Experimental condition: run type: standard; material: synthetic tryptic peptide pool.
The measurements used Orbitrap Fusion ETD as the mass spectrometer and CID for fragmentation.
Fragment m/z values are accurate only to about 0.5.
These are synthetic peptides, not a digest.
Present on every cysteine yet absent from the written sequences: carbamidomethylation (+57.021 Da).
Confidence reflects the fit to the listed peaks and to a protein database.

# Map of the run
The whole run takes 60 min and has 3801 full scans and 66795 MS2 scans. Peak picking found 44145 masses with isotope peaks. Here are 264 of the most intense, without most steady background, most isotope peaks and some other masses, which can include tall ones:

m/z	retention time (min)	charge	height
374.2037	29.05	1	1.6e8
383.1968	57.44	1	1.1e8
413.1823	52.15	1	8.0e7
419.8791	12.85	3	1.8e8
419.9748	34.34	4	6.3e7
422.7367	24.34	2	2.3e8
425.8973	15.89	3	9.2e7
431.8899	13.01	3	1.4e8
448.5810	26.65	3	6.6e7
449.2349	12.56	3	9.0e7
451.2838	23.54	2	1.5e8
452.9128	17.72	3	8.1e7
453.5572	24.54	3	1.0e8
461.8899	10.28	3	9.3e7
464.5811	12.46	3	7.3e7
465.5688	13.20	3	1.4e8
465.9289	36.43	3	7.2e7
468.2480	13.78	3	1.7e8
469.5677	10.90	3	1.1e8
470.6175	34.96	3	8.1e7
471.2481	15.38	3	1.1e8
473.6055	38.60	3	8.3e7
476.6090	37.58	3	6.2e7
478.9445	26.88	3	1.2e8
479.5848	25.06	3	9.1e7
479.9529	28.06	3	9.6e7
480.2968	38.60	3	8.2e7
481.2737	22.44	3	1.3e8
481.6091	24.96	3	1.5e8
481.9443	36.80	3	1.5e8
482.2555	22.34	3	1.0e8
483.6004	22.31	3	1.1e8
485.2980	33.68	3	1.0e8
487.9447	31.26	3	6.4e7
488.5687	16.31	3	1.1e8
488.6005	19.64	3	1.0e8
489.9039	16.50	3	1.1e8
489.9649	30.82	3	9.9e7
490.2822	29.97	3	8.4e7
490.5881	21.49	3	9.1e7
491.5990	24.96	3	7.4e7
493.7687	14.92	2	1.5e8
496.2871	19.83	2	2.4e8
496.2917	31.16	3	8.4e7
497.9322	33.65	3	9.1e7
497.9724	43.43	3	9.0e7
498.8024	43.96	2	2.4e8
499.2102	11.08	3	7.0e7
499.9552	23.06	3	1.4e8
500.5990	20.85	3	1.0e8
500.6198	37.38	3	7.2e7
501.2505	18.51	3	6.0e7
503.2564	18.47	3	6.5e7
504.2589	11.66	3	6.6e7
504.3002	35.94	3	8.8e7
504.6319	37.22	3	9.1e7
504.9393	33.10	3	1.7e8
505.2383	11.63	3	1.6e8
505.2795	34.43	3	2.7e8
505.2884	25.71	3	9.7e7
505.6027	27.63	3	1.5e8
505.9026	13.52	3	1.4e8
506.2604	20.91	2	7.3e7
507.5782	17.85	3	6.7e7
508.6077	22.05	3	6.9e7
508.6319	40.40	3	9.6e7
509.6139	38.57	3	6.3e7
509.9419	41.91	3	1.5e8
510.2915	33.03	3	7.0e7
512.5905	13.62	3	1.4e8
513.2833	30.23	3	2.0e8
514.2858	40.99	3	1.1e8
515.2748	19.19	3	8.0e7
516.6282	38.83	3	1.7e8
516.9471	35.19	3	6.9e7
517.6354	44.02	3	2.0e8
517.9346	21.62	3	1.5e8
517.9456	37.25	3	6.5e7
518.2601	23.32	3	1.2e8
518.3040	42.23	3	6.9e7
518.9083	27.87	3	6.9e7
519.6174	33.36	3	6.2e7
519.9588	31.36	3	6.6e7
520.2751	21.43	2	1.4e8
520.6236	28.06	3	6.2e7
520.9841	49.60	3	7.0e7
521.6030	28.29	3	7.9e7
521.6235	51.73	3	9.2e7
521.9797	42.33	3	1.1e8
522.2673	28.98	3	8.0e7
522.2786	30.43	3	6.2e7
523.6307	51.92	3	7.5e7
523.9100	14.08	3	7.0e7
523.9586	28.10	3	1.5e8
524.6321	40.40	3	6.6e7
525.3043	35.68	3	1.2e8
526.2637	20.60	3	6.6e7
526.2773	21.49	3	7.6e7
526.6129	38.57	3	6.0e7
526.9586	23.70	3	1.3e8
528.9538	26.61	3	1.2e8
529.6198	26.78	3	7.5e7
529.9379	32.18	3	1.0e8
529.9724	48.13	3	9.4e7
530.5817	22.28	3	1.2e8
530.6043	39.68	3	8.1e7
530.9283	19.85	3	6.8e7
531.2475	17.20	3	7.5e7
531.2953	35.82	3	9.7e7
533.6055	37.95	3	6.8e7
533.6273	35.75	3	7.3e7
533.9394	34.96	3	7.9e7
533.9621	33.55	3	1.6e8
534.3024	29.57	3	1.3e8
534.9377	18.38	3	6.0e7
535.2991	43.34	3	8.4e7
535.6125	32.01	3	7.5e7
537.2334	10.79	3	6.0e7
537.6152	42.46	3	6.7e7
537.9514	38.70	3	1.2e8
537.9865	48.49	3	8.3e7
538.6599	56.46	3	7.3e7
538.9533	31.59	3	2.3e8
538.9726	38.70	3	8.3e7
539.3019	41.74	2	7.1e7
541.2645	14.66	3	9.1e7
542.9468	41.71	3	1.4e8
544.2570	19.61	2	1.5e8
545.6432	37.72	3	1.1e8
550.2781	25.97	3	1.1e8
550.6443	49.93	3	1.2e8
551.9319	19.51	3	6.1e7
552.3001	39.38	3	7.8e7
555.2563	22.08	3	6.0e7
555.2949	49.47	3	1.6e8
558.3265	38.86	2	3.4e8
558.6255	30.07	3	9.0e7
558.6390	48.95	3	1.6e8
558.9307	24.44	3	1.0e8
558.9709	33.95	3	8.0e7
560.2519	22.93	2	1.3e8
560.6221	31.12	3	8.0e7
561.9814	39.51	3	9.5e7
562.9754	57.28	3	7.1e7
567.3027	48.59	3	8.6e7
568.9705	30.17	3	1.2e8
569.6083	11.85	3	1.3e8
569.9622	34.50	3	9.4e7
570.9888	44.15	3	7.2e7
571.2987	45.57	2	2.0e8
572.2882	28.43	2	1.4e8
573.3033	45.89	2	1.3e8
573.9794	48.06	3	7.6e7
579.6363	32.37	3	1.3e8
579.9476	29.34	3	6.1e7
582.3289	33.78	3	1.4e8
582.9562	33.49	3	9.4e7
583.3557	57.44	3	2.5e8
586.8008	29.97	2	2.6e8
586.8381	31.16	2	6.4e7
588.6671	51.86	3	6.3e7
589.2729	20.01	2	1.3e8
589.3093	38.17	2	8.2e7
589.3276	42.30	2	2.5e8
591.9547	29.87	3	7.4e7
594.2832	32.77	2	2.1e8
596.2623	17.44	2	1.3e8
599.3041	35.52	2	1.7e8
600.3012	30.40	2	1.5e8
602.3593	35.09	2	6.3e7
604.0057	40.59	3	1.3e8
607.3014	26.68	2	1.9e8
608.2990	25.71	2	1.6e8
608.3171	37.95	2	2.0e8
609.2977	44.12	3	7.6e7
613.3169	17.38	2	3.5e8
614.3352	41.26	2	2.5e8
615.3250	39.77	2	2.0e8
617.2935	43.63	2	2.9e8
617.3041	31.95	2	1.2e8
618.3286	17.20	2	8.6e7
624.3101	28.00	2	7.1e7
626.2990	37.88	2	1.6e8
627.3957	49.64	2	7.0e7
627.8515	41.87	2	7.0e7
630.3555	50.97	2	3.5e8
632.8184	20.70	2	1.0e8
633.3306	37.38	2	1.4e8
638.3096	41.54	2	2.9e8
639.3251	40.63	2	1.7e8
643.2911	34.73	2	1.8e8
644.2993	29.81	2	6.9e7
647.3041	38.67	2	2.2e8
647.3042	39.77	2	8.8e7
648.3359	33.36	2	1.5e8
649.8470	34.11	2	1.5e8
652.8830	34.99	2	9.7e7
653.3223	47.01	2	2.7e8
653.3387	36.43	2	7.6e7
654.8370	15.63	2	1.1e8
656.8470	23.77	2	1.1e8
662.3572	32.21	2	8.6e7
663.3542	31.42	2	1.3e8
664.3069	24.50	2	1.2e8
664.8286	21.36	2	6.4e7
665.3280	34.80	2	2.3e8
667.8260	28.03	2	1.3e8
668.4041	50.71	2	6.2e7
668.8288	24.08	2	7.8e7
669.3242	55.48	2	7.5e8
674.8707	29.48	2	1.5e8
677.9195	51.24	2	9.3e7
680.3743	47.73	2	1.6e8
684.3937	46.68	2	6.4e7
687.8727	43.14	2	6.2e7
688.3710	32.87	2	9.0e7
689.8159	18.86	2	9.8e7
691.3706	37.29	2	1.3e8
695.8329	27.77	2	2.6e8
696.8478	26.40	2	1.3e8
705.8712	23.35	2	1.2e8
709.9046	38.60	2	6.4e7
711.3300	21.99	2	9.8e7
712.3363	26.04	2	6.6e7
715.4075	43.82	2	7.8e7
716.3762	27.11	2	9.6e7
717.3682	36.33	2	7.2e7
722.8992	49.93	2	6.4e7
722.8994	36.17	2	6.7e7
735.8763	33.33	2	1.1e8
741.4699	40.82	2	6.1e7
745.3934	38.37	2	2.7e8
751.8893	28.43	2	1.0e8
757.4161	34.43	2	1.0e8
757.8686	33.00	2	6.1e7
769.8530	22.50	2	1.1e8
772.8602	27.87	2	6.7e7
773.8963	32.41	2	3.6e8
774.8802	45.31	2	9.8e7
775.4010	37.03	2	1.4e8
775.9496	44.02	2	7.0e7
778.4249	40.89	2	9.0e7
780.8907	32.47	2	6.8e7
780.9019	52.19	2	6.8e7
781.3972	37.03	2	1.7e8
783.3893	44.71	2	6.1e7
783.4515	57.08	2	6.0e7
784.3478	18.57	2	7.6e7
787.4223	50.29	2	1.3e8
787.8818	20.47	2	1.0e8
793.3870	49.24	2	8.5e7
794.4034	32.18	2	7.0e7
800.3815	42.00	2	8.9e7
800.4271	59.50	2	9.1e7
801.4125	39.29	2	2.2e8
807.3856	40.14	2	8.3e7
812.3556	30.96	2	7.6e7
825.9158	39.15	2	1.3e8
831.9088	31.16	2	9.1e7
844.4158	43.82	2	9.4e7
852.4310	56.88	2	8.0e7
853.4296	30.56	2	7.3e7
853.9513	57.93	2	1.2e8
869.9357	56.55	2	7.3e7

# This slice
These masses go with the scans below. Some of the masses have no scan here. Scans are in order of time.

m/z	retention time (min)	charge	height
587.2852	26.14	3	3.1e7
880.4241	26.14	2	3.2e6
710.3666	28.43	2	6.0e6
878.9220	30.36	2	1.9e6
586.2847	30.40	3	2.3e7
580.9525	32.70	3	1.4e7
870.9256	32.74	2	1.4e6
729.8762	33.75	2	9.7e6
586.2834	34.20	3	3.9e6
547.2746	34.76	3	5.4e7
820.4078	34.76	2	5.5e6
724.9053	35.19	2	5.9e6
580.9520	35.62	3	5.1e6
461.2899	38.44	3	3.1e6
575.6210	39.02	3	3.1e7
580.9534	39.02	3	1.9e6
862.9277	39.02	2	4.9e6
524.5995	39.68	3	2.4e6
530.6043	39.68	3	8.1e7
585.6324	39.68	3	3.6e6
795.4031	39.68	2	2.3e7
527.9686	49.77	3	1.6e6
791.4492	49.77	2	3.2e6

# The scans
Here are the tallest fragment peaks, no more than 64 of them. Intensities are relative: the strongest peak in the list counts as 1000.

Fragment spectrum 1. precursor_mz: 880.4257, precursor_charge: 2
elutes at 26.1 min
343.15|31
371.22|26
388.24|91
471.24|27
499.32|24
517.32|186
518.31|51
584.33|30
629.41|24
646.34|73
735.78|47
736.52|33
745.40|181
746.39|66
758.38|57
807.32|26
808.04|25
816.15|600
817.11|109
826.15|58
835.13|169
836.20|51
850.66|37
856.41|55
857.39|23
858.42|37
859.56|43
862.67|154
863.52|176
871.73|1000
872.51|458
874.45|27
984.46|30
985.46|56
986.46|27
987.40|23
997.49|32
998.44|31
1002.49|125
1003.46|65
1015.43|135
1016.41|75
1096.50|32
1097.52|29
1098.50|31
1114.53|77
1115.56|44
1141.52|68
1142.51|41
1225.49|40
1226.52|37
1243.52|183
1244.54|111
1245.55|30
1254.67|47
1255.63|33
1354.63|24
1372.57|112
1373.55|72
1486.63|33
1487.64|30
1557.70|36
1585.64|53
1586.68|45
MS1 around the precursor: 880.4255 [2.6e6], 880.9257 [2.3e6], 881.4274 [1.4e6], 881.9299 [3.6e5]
Suggested sequence: ECAQLRQEVEENVR
Match probability: 0.99
Runners-up: nothing close
Fragment assignments: 343.15 [b3-H2O], 371.22 [y3-NH3], 388.24 [y3], 471.24 [b4-H2O], 499.32 [y4-H2O], 517.32 [y4], 518.31 [y4 M+1], 584.33 [b5-H2O], 646.34 [y5], 745.40 [y6], 746.39 [y6 M+1], 758.38 [b6], 816.15 [y13²⁺], 856.41 [y7-H2O], 858.42 [a7], 871.73 [precursor-H2O²⁺], 874.45 [y7], 984.46 [y8-H2O], 985.46 [y8-NH3], 986.46 [y8-NH3 M+1], 997.49 [b8-H2O], 1002.49 [y8], 1003.46 [y8 M+1], 1015.43 [b8], 1016.41 [b8 M+1], 1096.50 [b9-H2O], 1114.53 [b9], 1115.56 [b9 M+1], 1141.52 [y9-NH3], 1142.51 [y9-NH3 M+1], 1225.49 [b10-H2O], 1243.52 [b10], 1244.54 [b10 M+1], 1254.67 [y10-NH3], 1255.63 [y10-NH3 M+1], 1354.63 [b11-H2O], 1372.57 [b11], 1373.55 [b11 M+1], 1486.63 [b12], 1487.64 [b12 M+1], 1557.70 [a13], 1585.64 [b13], 1586.68 [b13 M+1]

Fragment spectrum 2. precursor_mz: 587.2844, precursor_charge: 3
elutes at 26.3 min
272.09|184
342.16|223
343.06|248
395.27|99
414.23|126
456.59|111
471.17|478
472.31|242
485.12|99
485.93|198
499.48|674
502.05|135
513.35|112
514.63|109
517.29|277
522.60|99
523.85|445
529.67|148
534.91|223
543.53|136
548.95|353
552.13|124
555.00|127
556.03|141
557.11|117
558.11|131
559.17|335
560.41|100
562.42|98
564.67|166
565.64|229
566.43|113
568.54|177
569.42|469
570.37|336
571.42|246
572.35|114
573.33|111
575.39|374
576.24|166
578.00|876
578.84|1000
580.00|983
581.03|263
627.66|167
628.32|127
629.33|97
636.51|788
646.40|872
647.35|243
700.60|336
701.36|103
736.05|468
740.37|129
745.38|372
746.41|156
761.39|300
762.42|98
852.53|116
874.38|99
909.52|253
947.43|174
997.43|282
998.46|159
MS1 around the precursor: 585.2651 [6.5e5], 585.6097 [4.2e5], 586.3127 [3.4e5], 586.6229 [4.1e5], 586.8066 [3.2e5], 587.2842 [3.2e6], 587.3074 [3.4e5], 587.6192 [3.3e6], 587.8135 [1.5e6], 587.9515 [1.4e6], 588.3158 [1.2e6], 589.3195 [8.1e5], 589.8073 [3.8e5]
Same neutral mass as scan 1, in a different charge state and at about the same time. Recurring here: that scan's y4, y5, y6 and y7.
Suggested sequence: ECAQLRQEVEENVR
Match probability: 0.99
Runners-up: nothing close
Fragment assignments: 272.09 [b2-H2O], 343.06 [b3-H2O], 471.17 [b4-H2O], 502.05 [y8²⁺], 517.29 [y4], 548.95 [b9-H2O²⁺], 558.11 [b9²⁺], 636.51 [y10²⁺], 646.40 [y5], 647.35 [y5 M+1], 700.60 [y11²⁺], 736.05 [y12²⁺], 740.37 [b6-H2O], 745.38 [y6], 746.41 [y6 M+1], 874.38 [y7]

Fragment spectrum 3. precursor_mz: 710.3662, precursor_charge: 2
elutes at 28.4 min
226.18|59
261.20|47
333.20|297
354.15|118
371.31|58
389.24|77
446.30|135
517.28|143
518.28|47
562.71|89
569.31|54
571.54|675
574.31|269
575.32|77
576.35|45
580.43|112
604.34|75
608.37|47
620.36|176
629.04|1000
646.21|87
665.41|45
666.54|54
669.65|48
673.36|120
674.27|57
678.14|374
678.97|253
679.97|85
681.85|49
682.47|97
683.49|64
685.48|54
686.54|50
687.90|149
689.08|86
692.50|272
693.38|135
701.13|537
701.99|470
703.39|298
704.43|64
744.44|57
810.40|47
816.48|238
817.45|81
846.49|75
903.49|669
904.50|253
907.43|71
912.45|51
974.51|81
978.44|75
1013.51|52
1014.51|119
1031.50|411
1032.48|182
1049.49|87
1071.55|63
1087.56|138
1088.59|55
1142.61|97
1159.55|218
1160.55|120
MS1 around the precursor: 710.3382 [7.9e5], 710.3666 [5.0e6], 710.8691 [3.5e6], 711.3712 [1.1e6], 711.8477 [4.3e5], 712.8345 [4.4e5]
Suggested sequence: YPQQSLEQIGTR
Match probability: 0.99
Runners-up: nothing close
Fragment assignments: 261.20 [b2], 333.20 [y3], 371.31 [b3-H2O], 389.24 [b3], 446.30 [y4], 517.28 [b4], 518.28 [b4 M+1], 571.54 [y10-H2O²⁺], 574.31 [y5], 575.32 [y5 M+1], 580.43 [y10²⁺], 604.34 [b5], 629.04 [y11²⁺], 685.48 [y6-H2O], 701.13 [precursor-H2O²⁺], 703.39 [y6], 704.43 [y6 M+1], 816.48 [y7], 817.45 [y7 M+1], 846.49 [b7], 903.49 [y8], 904.50 [y8 M+1], 974.51 [b8], 1013.51 [y9-H2O], 1014.51 [y9-NH3], 1031.50 [y9], 1032.48 [y9 M+1], 1087.56 [b9], 1088.59 [b9 M+1], 1142.61 [y10-NH3], 1159.55 [y10], 1160.55 [y10 M+1]

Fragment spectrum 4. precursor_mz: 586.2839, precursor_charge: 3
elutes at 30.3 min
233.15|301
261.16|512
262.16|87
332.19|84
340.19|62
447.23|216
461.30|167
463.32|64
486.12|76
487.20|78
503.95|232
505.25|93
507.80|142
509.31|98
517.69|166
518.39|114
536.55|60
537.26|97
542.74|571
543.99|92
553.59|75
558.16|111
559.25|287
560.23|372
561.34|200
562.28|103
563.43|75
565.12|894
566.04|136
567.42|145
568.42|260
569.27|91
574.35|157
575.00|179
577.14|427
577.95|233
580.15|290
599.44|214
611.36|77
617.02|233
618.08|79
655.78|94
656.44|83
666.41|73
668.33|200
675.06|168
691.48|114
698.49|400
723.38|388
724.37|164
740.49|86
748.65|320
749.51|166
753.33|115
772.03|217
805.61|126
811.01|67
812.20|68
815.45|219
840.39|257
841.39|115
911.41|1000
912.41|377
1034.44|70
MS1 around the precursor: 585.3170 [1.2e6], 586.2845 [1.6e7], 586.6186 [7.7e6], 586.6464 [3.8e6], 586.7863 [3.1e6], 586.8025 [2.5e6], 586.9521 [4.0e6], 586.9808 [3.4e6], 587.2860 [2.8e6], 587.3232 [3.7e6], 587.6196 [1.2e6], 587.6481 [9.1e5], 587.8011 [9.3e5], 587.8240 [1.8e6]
Suggested sequence: M[Oxidation]NM[Oxidation]NLRELYLADNK
Match probability: 0.99
Runners-up: nothing close
Fragment assignments: 261.16 [y2], 447.23 [y4], 461.30 [b7²⁺], 505.25 [b4-H2O], 517.69 [b8²⁺], 560.23 [y5], 599.44 [b9²⁺], 655.78 [b10²⁺], 675.06 [y11²⁺], 691.48 [b11²⁺], 723.38 [y6], 724.37 [y6 M+1], 748.65 [y12²⁺], 805.61 [y13²⁺], 1034.44 [b8]

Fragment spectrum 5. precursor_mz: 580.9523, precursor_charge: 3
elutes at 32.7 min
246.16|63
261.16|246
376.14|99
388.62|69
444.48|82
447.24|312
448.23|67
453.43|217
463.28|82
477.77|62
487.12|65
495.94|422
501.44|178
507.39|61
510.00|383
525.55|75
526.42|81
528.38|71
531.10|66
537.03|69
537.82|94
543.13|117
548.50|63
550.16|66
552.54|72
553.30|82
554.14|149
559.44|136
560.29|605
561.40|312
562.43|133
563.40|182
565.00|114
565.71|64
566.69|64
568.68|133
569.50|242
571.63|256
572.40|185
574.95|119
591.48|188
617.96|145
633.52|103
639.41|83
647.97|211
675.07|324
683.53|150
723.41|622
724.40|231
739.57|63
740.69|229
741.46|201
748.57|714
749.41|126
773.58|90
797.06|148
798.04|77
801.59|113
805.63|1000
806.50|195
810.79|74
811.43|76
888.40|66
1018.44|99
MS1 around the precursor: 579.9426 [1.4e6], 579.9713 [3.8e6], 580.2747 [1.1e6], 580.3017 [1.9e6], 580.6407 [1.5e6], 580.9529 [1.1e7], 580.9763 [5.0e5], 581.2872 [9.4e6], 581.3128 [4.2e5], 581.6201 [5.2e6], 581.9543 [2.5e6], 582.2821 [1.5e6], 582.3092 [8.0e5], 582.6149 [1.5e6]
Against scan 4, this peptide measures about 15.99 Da lighter. The peaks in common include that scan's y2, y4, y5, y6, y11²⁺, y12²⁺ and y13²⁺. Shifted by that mass, divided by the ion's charge: scan 4's b7²⁺ to 453.43, b8 to 1018.44, b8²⁺ to 510.00, b9²⁺ to 591.48, b10²⁺ to 647.97.
Suggested sequence: MNM[Oxidation]NLRELYLADNK
Match probability: 0.98
Runners-up: nothing close
Fragment assignments: 246.16 [b2], 261.16 [y2], 376.14 [y3], 388.62 [b6²⁺], 447.24 [y4], 448.23 [y4 M+1], 453.43 [b7²⁺], 510.00 [b8²⁺], 560.29 [y5], 591.48 [b9²⁺], 617.96 [y10²⁺], 647.97 [b10²⁺], 675.07 [y11²⁺], 683.53 [b11²⁺], 723.41 [y6], 724.40 [y6 M+1], 739.57 [y12-H2O²⁺], 748.57 [y12²⁺], 805.63 [y13²⁺], 888.40 [b7-NH3], 1018.44 [b8]

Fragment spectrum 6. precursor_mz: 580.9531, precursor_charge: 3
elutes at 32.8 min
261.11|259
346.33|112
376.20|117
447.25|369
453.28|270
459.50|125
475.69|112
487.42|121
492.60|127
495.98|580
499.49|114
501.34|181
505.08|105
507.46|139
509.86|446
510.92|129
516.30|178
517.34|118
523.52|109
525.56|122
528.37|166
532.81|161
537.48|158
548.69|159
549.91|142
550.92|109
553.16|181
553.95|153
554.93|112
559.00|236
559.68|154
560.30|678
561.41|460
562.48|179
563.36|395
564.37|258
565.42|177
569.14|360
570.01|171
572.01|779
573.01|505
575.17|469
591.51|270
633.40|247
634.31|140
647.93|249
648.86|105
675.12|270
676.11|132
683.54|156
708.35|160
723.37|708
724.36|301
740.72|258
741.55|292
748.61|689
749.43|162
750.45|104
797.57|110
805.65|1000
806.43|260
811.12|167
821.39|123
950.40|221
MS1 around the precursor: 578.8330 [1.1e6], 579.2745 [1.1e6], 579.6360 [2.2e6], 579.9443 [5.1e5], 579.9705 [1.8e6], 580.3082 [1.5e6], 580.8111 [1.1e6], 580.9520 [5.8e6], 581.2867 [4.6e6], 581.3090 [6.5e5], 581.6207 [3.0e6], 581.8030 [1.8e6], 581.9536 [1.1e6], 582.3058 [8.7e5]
Same precursor as scan 5 and at about the same time. Recurring here: scan 5's b11²⁺, y2, y3, y4, y5, y6, y12²⁺ and y13²⁺.
Suggested sequence: MNM[Oxidation]NLRELYLADNK
Match probability: 0.95
Runners-up: nothing close
Fragment assignments: 261.11 [y2], 376.20 [y3], 447.25 [y4], 453.28 [b7²⁺], 509.86 [b8²⁺], 560.30 [y5], 575.17 [precursor-H2O³⁺], 591.51 [b9²⁺], 647.93 [b10²⁺], 683.54 [b11²⁺], 723.37 [y6], 724.36 [y6 M+1], 748.61 [y12²⁺], 805.65 [y13²⁺]

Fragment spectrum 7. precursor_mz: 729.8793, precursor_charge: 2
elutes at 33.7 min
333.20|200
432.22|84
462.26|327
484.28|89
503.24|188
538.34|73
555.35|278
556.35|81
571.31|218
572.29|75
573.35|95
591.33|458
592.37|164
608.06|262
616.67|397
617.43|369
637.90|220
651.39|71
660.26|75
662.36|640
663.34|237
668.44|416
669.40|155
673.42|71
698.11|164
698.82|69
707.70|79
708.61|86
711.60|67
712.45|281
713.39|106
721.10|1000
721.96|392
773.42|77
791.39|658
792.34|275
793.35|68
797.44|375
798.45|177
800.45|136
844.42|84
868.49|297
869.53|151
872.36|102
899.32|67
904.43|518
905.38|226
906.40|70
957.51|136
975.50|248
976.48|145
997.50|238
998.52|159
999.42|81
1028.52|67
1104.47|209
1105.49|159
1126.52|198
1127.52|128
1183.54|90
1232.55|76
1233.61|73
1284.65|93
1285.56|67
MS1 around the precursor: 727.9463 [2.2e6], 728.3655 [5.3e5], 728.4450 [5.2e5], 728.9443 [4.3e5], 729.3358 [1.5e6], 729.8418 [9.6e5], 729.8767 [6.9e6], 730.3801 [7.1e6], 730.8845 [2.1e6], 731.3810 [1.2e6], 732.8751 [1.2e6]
Suggested sequence: LLQEALEAEERGT
Match probability: 0.99
Runners-up: nothing close
Fragment assignments: 333.20 [y3], 462.26 [y4], 484.28 [b4], 538.34 [b5-NH3], 555.35 [b5], 556.35 [b5 M+1], 573.35 [y5-H2O], 591.33 [y5], 592.37 [y5 M+1], 616.67 [y11²⁺], 651.39 [b6-NH3], 662.36 [y6], 663.34 [y6 M+1], 668.44 [b6], 669.40 [b6 M+1], 673.42 [y12²⁺], 721.10 [precursor-H2O²⁺], 773.42 [y7-H2O], 791.39 [y7], 792.34 [y7 M+1], 797.44 [b7], 798.45 [b7 M+1], 868.49 [b8], 869.53 [b8 M+1], 904.43 [y8], 905.38 [y8 M+1], 957.51 [y9-H2O], 975.50 [y9], 976.48 [y9 M+1], 997.50 [b9], 998.52 [b9 M+1], 1104.47 [y10], 1105.49 [y10 M+1], 1126.52 [b10], 1127.52 [b10 M+1], 1232.55 [y11], 1233.61 [y11 M+1]

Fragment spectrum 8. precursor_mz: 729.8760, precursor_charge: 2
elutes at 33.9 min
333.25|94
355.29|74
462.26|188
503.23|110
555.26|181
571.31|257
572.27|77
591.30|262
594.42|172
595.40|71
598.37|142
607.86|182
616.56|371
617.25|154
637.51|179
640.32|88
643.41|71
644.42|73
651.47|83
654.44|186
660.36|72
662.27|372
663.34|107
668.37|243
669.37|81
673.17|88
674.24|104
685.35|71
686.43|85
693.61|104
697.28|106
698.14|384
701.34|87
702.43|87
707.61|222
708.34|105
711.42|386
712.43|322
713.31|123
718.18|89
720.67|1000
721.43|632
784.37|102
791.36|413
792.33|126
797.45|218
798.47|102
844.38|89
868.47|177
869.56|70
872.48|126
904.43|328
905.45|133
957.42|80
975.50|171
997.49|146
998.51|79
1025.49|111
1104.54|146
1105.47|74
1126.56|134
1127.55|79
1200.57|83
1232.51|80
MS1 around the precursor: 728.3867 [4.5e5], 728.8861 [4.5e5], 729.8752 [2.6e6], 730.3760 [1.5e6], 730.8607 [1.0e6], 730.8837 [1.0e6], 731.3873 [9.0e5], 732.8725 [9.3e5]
The same precursor as scan 7 and at about the same time. The peaks in common include scan 7's y5, y6, y7, y8, y9, y10, y11 and y11²⁺.
Suggested sequence: LLQEALEAEERGT
Match probability: 0.99
Runners-up: nothing close
Fragment assignments: 333.25 [y3], 355.29 [b3], 462.26 [y4], 555.26 [b5], 591.30 [y5], 616.56 [y11²⁺], 644.42 [y6-H2O], 651.47 [b6-NH3], 662.27 [y6], 663.34 [y6 M+1], 668.37 [b6], 669.37 [b6 M+1], 720.67 [precursor-H2O²⁺], 791.36 [y7], 792.33 [y7 M+1], 797.45 [b7], 798.47 [b7 M+1], 868.47 [b8], 869.56 [b8 M+1], 904.43 [y8], 905.45 [y8 M+1], 957.42 [y9-H2O], 975.50 [y9], 997.49 [b9], 998.51 [b9 M+1], 1104.54 [y10], 1105.47 [y10 M+1], 1126.56 [b10], 1127.55 [b10 M+1], 1232.51 [y11]

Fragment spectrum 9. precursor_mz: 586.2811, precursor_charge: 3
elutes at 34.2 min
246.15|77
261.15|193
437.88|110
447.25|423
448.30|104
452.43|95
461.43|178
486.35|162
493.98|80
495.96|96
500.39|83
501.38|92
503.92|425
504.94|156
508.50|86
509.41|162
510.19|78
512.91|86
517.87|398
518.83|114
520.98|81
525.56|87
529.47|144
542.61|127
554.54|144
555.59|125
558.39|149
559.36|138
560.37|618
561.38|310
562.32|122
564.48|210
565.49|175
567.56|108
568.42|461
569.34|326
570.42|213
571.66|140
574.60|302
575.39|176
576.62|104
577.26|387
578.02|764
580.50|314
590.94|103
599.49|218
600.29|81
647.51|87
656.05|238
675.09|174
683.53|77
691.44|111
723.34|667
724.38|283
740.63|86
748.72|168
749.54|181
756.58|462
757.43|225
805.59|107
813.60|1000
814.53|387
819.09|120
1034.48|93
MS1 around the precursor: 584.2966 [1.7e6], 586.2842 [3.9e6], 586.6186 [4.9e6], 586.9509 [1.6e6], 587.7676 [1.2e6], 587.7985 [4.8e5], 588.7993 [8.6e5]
Same precursor as scan 4, but 4 min later. Shared peaks include that scan's b10²⁺, b11²⁺, y2, y4, y5, y6, y11²⁺ and y13²⁺.
Suggested sequence: M[Oxidation]NM[Oxidation]NLRELYLADNK
Match probability: 0.90
Runners-up: nothing close
Fragment assignments: 261.15 [y2], 447.25 [y4], 448.30 [y4 M+1], 452.43 [b7-H2O²⁺], 461.43 [b7²⁺], 517.87 [b8²⁺], 560.37 [y5], 580.50 [precursor-H2O³⁺], 599.49 [b9²⁺], 656.05 [b10²⁺], 675.09 [y11²⁺], 691.44 [b11²⁺], 723.34 [y6], 724.38 [y6 M+1], 748.72 [y12²⁺ or b12²⁺], 805.59 [y13²⁺], 1034.48 [b8]

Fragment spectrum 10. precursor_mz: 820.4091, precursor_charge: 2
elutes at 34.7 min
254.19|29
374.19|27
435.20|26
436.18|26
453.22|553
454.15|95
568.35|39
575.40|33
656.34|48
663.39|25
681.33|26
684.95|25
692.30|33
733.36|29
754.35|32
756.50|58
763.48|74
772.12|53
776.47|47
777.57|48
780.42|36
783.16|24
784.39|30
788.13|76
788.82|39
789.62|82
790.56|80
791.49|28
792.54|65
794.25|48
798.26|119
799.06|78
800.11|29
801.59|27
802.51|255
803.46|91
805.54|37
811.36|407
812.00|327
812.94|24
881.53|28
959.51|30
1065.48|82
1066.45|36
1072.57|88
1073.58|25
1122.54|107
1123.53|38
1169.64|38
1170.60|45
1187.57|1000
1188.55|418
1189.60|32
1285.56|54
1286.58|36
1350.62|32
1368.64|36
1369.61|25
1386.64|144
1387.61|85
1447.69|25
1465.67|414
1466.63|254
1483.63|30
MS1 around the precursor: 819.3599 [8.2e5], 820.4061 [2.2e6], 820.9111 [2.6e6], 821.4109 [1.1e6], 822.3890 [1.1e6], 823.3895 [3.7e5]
Suggested sequence: PRTYGPSSLLDYDR
Match probability: 0.99
Runners-up: nothing close
Fragment assignments: 254.19 [b2], 435.20 [y3-H2O], 436.18 [y3-NH3], 453.22 [y3], 454.15 [y3 M+1], 568.35 [y4], 575.40 [b5], 663.39 [y5-H2O], 681.33 [y5], 776.47 [y6-H2O], 794.25 [y6], 811.36 [precursor-H2O²⁺], 881.53 [y7], 959.51 [b9], 1065.48 [y9], 1066.45 [y9 M+1], 1072.57 [b10], 1073.58 [b10 M+1], 1122.54 [y10], 1123.53 [y10 M+1], 1169.64 [b11-H2O], 1170.60 [b11-NH3], 1187.57 [b11], 1188.55 [b11 M+1], 1285.56 [y11], 1286.58 [y11 M+1], 1350.62 [b12], 1368.64 [y12-H2O], 1386.64 [y12], 1387.61 [y12 M+1], 1447.69 [b13-H2O], 1465.67 [b13], 1466.63 [b13 M+1]

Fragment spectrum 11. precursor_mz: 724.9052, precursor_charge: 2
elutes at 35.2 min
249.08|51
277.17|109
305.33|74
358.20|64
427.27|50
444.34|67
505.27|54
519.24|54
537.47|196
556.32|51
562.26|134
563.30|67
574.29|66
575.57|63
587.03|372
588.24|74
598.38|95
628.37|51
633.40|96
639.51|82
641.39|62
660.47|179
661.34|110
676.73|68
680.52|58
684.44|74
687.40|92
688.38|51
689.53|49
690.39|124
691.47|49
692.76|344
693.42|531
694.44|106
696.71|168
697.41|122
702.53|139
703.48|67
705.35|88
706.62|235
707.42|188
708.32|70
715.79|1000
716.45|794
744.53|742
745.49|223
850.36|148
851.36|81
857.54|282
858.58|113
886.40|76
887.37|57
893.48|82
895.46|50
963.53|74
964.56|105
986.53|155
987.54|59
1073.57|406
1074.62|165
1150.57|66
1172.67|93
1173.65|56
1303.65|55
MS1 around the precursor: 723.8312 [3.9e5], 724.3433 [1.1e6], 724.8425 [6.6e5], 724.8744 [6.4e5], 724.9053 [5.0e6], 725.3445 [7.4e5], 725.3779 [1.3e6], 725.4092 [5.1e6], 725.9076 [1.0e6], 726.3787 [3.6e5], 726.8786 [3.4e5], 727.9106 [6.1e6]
Suggested sequence: EFVSELPKTITGK
Match probability: 0.99
Runners-up: nothing close
Fragment assignments: 249.08 [a2], 277.17 [b2], 305.33 [y3], 358.20 [b3-H2O], 519.24 [y5], 537.47 [y10²⁺], 574.29 [b5-H2O], 587.03 [y11²⁺], 660.47 [y12²⁺], 687.40 [b6-H2O], 688.38 [b6-H2O M+1], 705.35 [b6], 715.79 [precursor-H2O²⁺], 744.53 [y7], 745.49 [y7 M+1], 857.54 [y8], 858.58 [y8 M+1], 986.53 [y9], 987.54 [y9 M+1], 1073.57 [y10], 1074.62 [y10 M+1], 1172.67 [y11], 1173.65 [y11 M+1]

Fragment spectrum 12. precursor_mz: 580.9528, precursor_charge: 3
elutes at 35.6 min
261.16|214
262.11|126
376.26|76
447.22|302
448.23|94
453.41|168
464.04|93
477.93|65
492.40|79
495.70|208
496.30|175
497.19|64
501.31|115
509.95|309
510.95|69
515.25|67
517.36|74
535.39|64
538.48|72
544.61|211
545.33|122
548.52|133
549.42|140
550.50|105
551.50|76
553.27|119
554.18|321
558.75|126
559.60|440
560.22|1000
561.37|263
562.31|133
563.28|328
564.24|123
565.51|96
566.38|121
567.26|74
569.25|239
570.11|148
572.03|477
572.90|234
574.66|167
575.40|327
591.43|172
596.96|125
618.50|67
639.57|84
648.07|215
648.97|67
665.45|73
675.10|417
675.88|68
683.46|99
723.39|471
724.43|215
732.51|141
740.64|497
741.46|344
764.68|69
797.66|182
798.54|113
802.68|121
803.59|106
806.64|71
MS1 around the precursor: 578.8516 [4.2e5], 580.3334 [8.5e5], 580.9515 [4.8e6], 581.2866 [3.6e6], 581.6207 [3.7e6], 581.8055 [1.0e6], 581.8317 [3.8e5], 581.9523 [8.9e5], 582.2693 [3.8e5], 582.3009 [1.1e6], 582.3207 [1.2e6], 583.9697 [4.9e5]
Same precursor as scan 6, but 3 min later. A modification may sit on another residue here, which would move the fragments between the two sites. The peaks in common include that scan's b9²⁺, b10²⁺, b11²⁺, y2, y3, y4, y5 and y6.
Suggested sequence: M[Oxidation]NMNLRELYLADNK
Match probability: 0.95
Runners-up: nothing close
Fragment assignments: 261.16 [y2], 376.26 [y3], 447.22 [y4], 448.23 [y4 M+1], 453.41 [b7²⁺], 509.95 [b8²⁺], 560.22 [y5], 591.43 [b9²⁺], 648.07 [b10²⁺], 675.10 [y11²⁺], 683.46 [b11²⁺], 723.39 [y6], 724.43 [y6 M+1], 740.64 [y12²⁺], 797.66 [y13²⁺]

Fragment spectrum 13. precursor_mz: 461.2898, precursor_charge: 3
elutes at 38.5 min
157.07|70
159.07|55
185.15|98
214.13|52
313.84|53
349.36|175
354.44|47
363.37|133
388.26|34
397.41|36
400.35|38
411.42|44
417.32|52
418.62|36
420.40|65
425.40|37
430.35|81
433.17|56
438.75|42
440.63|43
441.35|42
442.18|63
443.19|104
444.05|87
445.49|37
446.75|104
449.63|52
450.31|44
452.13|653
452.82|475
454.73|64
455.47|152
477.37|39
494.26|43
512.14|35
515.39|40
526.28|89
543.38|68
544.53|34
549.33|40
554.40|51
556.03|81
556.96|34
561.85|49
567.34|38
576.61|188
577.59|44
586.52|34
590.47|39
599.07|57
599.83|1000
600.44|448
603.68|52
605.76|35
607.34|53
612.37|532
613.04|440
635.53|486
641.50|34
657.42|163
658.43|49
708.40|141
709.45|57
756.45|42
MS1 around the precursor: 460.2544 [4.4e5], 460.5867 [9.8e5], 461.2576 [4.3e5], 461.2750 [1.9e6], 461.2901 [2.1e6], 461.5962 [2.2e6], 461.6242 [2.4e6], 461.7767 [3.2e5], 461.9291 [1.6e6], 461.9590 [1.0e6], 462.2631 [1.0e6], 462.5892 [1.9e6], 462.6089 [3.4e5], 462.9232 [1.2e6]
Suggested sequence: SALRTPVNLAVLK
Match probability: 0.99
Runners-up: nothing close
Fragment assignments: 159.07 [b2], 363.37 [b7²⁺], 430.35 [y4], 455.47 [precursor-H2O³⁺], 526.28 [y5-NH3], 543.38 [y5], 556.03 [y10²⁺], 612.37 [y11²⁺], 657.42 [y6], 658.43 [y6 M+1], 708.40 [b7-NH3], 709.45 [b7-NH3 M+1], 756.45 [y7]

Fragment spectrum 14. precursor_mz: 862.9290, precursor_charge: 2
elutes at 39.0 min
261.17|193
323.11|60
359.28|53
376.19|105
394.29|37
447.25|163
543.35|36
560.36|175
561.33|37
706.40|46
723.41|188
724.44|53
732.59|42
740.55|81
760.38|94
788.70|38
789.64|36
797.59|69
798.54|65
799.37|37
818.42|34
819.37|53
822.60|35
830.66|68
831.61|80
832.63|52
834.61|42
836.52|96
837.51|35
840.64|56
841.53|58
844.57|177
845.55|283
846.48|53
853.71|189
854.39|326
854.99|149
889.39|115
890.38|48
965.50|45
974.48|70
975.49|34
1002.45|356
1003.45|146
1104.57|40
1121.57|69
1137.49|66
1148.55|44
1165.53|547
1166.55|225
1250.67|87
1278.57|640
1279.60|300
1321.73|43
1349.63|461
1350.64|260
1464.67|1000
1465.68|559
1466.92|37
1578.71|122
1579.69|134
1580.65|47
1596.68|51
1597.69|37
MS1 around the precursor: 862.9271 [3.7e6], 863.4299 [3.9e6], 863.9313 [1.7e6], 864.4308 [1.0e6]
Compared with scan 5, this peptide measures about 15.99 Da lighter. Shared peaks include scan 5's y2, y3, y4, y5 and y6. Shifted by that mass, divided by the ion's charge: that scan's b8 to 1002.45, y12²⁺ to 740.55, y13²⁺ to 797.59.
Suggested sequence: MNMNLRELYLADNK
Match probability: 0.99
Runners-up: nothing close
Fragment assignments: 261.17 [y2], 376.19 [y3], 447.25 [y4], 543.35 [y5-NH3], 560.36 [y5], 706.40 [y6-NH3], 723.41 [y6], 724.44 [y6 M+1], 740.55 [y12²⁺], 760.38 [b6], 797.59 [y13²⁺], 818.42 [y7-H2O], 819.37 [y7-NH3], 836.52 [y7], 837.51 [y7 M+1], 854.39 [precursor-H2O²⁺], 889.39 [b7], 890.38 [b7 M+1], 965.50 [y8], 974.48 [a8], 1002.45 [b8], 1003.45 [b8 M+1], 1104.57 [y9-NH3], 1121.57 [y9], 1137.49 [a9], 1148.55 [b9-NH3], 1165.53 [b9], 1166.55 [b9 M+1], 1250.67 [a10], 1278.57 [b10], 1279.60 [b10 M+1], 1321.73 [a11], 1349.63 [b11], 1350.64 [b11 M+1], 1464.67 [b12], 1465.68 [b12 M+1], 1578.71 [b13], 1579.69 [b13 M+1]

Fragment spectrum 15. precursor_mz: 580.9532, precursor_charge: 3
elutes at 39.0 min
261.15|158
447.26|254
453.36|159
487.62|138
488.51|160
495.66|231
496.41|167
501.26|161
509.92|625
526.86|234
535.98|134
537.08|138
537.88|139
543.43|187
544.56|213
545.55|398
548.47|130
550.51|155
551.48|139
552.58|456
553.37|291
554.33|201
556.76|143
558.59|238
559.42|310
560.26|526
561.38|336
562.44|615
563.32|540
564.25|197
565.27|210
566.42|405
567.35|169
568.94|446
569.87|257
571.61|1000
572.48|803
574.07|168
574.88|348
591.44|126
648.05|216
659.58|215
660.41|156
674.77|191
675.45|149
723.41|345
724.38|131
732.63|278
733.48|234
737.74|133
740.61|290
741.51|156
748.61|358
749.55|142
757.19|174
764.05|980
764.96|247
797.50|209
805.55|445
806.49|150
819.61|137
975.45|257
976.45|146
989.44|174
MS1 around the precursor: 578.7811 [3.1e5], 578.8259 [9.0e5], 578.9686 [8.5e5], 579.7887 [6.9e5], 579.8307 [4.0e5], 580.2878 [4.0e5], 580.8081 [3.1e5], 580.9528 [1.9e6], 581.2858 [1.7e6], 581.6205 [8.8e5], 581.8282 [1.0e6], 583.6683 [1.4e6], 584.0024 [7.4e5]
The same precursor as scan 6, but 6 min later. Shared peaks include that scan's b9²⁺, b10²⁺, y2, y4, y5, y6, y12²⁺ and y13²⁺.
Suggested sequence: MNM[Oxidation]NLRELYLADNK
Match probability: 0.95
Runners-up: M[Oxidation]NMNLRELYLADNK - 0.05
Localization is not certain.
Fragment assignments (best match): 261.15 [y2], 447.26 [y4], 453.36 [b7²⁺], 509.92 [b8²⁺], 560.26 [y5], 574.88 [precursor-H2O³⁺], 591.44 [b9²⁺], 648.05 [b10²⁺], 723.41 [y6], 724.38 [y6 M+1], 748.61 [y12²⁺], 805.55 [y13²⁺]

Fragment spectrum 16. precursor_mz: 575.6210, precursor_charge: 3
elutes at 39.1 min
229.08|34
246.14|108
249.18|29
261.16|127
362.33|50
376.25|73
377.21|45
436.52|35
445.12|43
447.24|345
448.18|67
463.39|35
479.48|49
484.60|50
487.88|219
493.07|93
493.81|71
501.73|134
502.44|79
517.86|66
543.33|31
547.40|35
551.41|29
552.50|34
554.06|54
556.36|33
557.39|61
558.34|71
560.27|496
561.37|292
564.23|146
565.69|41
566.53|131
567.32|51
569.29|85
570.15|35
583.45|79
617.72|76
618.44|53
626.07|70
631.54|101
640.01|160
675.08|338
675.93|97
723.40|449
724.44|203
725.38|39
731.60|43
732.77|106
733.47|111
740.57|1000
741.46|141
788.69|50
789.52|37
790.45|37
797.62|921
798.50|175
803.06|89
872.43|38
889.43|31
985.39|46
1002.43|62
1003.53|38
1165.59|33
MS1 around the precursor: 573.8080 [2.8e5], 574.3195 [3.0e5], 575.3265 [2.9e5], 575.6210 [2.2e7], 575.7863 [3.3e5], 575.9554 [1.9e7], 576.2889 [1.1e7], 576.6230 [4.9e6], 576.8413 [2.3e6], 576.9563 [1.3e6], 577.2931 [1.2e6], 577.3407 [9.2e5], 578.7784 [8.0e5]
Same neutral mass as scan 14, in a different charge state and at about the same time. The peaks in common include scan 14's b9, y2, y3, y4, y5, y6, y12²⁺ and y13²⁺.
Suggested sequence: MNMNLRELYLADNK
Match probability: 0.99
Runners-up: nothing close
Fragment assignments: 229.08 [b2-NH3], 246.14 [b2], 261.16 [y2], 362.33 [y6²⁺], 376.25 [y3], 447.24 [y4], 448.18 [y4 M+1], 493.07 [b8-H2O²⁺ or b8-NH3²⁺], 501.73 [b8²⁺], 543.33 [y5-NH3], 560.27 [y5], 583.45 [b9²⁺], 640.01 [b10²⁺], 675.08 [y11²⁺], 723.40 [y6], 724.44 [y6 M+1], 732.77 [b12²⁺], 740.57 [y12²⁺], 797.62 [y13²⁺], 872.43 [b7-NH3], 889.43 [b7], 1002.43 [b8], 1003.53 [b8 M+1], 1165.59 [b9]

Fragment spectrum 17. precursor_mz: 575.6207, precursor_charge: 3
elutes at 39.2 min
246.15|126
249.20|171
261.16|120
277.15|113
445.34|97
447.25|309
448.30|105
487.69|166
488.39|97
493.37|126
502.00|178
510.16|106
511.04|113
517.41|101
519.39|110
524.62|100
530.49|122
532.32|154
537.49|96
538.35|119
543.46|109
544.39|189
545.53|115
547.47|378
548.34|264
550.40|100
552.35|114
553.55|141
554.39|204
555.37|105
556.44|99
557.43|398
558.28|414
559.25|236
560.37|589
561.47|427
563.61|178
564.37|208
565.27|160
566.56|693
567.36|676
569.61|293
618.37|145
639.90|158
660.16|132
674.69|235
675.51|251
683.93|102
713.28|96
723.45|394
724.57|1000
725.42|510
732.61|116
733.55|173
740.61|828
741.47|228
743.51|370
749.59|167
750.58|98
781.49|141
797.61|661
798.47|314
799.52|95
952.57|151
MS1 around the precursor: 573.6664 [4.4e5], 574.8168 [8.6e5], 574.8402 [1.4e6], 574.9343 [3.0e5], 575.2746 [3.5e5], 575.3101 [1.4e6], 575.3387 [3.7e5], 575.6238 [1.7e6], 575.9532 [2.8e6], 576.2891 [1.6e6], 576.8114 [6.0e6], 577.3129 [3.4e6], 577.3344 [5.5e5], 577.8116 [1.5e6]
Same precursor as scan 16 and at about the same time. Shared peaks include that scan's b8²⁺, b10²⁺, y2, y4, y5, y6, y12²⁺ and y13²⁺.
Suggested sequence: MNMNLRELYLADNK
Match probability: 0.99
Runners-up: nothing close
Fragment assignments: 246.15 [b2], 261.16 [y2], 445.34 [b7²⁺], 447.25 [y4], 448.30 [y4 M+1], 502.00 [b8²⁺], 560.37 [y5], 639.90 [b10²⁺], 723.45 [y6], 740.61 [y12²⁺], 797.61 [y13²⁺]

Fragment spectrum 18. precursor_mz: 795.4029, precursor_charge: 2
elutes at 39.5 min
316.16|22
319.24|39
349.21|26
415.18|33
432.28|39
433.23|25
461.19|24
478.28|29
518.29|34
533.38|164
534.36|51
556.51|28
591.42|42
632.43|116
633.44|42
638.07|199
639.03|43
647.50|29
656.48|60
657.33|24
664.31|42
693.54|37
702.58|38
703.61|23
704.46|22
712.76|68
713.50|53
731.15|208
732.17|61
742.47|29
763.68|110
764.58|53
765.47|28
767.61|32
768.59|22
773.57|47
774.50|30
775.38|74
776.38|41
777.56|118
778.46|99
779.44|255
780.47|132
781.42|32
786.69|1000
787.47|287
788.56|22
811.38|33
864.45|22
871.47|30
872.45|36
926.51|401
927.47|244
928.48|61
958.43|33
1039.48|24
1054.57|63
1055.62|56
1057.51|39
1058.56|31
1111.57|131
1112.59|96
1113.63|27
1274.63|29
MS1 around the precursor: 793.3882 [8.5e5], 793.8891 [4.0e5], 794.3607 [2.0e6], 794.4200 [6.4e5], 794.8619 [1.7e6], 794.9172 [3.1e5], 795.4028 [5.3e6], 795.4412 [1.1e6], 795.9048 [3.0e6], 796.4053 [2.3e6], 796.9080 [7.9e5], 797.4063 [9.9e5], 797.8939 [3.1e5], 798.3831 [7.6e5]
Suggested sequence: EGEYGKFFVTISGR
Match probability: 0.99
Runners-up: nothing close
Fragment assignments: 316.16 [b3], 319.24 [y3], 415.18 [y4-NH3], 432.28 [y4], 461.19 [b4-H2O], 533.38 [y5], 534.36 [y5 M+1], 632.43 [y6], 633.44 [y6 M+1], 638.07 [y11²⁺], 664.31 [b6], 731.15 [y13²⁺], 779.44 [y7], 780.47 [y7 M+1], 786.69 [precursor-H2O²⁺], 811.38 [b7], 926.51 [y8], 927.47 [y8 M+1], 958.43 [b8], 1039.48 [b9-H2O], 1054.57 [y9], 1057.51 [b9], 1058.56 [b9 M+1], 1111.57 [y10], 1112.59 [y10 M+1], 1274.63 [y11]

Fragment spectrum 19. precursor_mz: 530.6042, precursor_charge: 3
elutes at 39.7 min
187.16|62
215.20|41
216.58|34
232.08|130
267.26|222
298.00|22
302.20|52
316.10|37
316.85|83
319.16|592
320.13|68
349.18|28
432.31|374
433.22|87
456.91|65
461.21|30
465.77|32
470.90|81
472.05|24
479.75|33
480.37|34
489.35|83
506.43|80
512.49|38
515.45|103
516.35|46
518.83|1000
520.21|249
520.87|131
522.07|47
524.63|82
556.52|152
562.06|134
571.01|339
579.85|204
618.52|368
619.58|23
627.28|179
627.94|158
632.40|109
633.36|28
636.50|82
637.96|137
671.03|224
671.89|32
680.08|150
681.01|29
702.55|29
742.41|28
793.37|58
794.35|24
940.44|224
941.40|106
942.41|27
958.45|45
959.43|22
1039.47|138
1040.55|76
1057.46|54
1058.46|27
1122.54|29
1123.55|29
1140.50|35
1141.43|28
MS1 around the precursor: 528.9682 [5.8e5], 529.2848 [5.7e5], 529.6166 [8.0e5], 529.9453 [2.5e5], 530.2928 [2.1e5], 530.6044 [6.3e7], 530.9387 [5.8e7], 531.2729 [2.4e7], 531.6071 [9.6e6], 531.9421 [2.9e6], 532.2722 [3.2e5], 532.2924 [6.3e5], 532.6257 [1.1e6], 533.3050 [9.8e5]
Same neutral mass as scan 18, in a different charge state and at about the same time. Shared peaks include that scan's b3, b8, b9, y3, y4, y6 and y11²⁺.
Suggested sequence: EGEYGKFFVTISGR
Match probability: 0.99
Runners-up: nothing close
Fragment assignments: 187.16 [b2], 215.20 [y2-NH3], 232.08 [y2], 267.26 [y5²⁺], 302.20 [y3-NH3], 316.10 [b3], 316.85 [y6²⁺], 319.16 [y3], 432.31 [y4], 433.22 [y4 M+1], 461.21 [b4-H2O], 470.90 [b8-H2O²⁺], 479.75 [b8²⁺], 518.83 [y9-H2O²⁺], 520.21 [b9-H2O²⁺], 524.63 [precursor-H2O³⁺], 556.52 [y10²⁺], 571.01 [b10-H2O²⁺], 579.85 [b10²⁺], 627.28 [b11-H2O²⁺], 632.40 [y6], 633.36 [y6 M+1], 636.50 [b11²⁺], 637.96 [y11²⁺], 671.03 [b12-H2O²⁺], 680.08 [b12²⁺], 702.55 [y12²⁺], 793.37 [b7-H2O], 940.44 [b8-H2O], 941.40 [b8-H2O M+1], 958.45 [b8], 959.43 [b8 M+1], 1039.47 [b9-H2O], 1040.55 [b9-H2O M+1], 1057.46 [b9], 1058.46 [b9 M+1], 1140.50 [b10-H2O], 1141.43 [b10-H2O M+1]

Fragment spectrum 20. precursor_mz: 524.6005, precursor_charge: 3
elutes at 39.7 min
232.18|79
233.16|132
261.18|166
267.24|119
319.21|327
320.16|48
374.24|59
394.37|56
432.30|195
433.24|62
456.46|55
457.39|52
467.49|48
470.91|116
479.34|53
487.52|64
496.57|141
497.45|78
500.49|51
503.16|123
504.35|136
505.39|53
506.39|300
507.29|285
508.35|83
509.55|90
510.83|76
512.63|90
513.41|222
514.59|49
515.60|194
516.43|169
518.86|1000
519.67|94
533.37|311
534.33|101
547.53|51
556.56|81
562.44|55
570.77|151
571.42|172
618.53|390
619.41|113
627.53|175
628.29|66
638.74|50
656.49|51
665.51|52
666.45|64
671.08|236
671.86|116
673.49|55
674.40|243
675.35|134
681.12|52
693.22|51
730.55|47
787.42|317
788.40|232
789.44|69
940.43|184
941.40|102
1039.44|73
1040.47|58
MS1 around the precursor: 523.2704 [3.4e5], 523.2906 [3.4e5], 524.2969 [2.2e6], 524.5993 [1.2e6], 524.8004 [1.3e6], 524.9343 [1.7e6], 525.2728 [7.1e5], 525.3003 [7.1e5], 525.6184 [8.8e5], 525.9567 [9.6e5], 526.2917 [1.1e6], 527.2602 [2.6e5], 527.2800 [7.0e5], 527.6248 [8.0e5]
Suggested sequence: EGE[Dehydrated]YGKFFVTISGR
Match probability: 0.50
Runners-up: E[Dehydrated]GEYGKFFVTISGR - 0.30
Localization is not certain.
Fragment assignments (best match): 232.18 [y2], 267.24 [y5²⁺], 319.21 [y3], 432.30 [y4], 433.24 [y4 M+1], 470.91 [b8²⁺], 518.86 [precursor-H2O³⁺], 533.37 [y5], 534.33 [y5 M+1], 556.56 [y10²⁺], 570.77 [b10²⁺], 618.53 [b11-H2O²⁺], 627.53 [b11²⁺], 671.08 [b12²⁺], 940.43 [b8], 941.40 [b8 M+1], 1039.44 [b9], 1040.47 [b9 M+1]

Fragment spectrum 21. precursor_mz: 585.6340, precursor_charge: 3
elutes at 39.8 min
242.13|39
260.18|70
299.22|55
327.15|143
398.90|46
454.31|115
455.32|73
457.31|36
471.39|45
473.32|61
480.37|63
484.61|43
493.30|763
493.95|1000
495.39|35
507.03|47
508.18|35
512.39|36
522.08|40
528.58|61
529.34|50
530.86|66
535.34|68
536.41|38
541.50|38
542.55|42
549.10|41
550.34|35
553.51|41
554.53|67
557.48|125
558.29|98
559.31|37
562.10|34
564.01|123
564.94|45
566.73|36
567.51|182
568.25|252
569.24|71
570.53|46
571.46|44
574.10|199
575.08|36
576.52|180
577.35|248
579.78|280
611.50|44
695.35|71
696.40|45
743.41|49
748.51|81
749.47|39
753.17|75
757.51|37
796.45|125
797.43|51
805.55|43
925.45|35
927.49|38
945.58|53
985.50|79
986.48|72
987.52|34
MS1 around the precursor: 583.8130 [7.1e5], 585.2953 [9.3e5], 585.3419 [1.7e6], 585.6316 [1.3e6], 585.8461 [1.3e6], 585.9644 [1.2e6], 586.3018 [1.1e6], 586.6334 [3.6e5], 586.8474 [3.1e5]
Suggested sequence: LKCLDLSETCFQLK
Match probability: 0.99
Runners-up: nothing close
Fragment assignments: 260.18 [y2], 454.31 [y7-H2O²⁺], 480.37 [b8²⁺], 535.34 [y4], 579.78 [precursor-H2O³⁺], 695.35 [y5], 743.41 [b6], 748.51 [b12²⁺ or y12-H2O²⁺], 757.51 [y12²⁺], 796.45 [y6], 797.43 [y6 M+1], 925.45 [y7]

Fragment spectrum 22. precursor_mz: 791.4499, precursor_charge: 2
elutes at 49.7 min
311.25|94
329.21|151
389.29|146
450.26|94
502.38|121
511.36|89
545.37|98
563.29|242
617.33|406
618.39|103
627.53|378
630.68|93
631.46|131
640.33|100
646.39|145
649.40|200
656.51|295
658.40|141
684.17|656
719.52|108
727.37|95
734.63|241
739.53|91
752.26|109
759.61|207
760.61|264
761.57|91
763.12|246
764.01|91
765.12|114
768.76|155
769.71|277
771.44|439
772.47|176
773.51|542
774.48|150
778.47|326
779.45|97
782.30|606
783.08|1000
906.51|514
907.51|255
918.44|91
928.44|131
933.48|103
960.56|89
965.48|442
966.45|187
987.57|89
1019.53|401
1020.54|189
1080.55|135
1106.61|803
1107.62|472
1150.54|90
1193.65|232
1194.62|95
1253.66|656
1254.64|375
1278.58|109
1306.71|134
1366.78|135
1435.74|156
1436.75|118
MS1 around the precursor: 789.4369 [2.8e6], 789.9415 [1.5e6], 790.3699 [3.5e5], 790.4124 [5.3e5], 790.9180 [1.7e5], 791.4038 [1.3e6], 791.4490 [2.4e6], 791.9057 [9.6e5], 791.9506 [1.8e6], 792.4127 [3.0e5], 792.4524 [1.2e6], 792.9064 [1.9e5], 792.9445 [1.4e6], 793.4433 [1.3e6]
Suggested sequence: NTLFSIKEFILEK
Match probability: 0.99
Runners-up: nothing close
Fragment assignments: 311.25 [b3-H2O], 329.21 [b3], 389.29 [y3], 502.38 [y4], 563.29 [b5], 627.53 [y10²⁺], 649.40 [y5], 658.40 [b6-H2O], 684.17 [y11²⁺], 734.63 [y12²⁺], 778.47 [y6], 779.45 [y6 M+1], 782.30 [precursor-H2O²⁺], 906.51 [y7], 907.51 [y7 M+1], 933.48 [b8], 1019.53 [y8], 1020.54 [y8 M+1], 1080.55 [b9], 1106.61 [y9], 1107.62 [y9 M+1], 1193.65 [b10], 1194.62 [b10 M+1], 1253.66 [y10], 1254.64 [y10 M+1], 1306.71 [b11], 1366.78 [y11], 1435.74 [b12], 1436.75 [b12 M+1]

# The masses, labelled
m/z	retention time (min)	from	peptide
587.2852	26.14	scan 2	ECAQLRQEVEENVR
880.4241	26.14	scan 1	ECAQLRQEVEENVR
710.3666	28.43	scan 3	YPQQSLEQIGTR
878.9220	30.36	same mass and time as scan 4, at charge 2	M[Oxidation]NM[Oxidation]NLRELYLADNK
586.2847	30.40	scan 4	M[Oxidation]NM[Oxidation]NLRELYLADNK
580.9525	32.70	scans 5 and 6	MNM[Oxidation]NLRELYLADNK
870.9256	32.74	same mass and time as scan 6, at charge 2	MNM[Oxidation]NLRELYLADNK
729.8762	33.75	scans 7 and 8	LLQEALEAEERGT
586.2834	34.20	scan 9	M[Oxidation]NM[Oxidation]NLRELYLADNK
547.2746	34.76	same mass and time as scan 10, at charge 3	PRTYGPSSLLDYDR
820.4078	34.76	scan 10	PRTYGPSSLLDYDR
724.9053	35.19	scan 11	EFVSELPKTITGK
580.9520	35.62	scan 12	M[Oxidation]NMNLRELYLADNK
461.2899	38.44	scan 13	SALRTPVNLAVLK
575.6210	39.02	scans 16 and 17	MNMNLRELYLADNK
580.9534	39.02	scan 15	MNM[Oxidation]NLRELYLADNK (site uncertain)
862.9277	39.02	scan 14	MNMNLRELYLADNK
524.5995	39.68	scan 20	EGE[Dehydrated]YGKFFVTISGR (only a guess)
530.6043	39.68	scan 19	EGEYGKFFVTISGR
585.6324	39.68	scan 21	LKCLDLSETCFQLK
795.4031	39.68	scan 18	EGEYGKFFVTISGR
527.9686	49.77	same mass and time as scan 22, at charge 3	NTLFSIKEFILEK
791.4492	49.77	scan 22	NTLFSIKEFILEK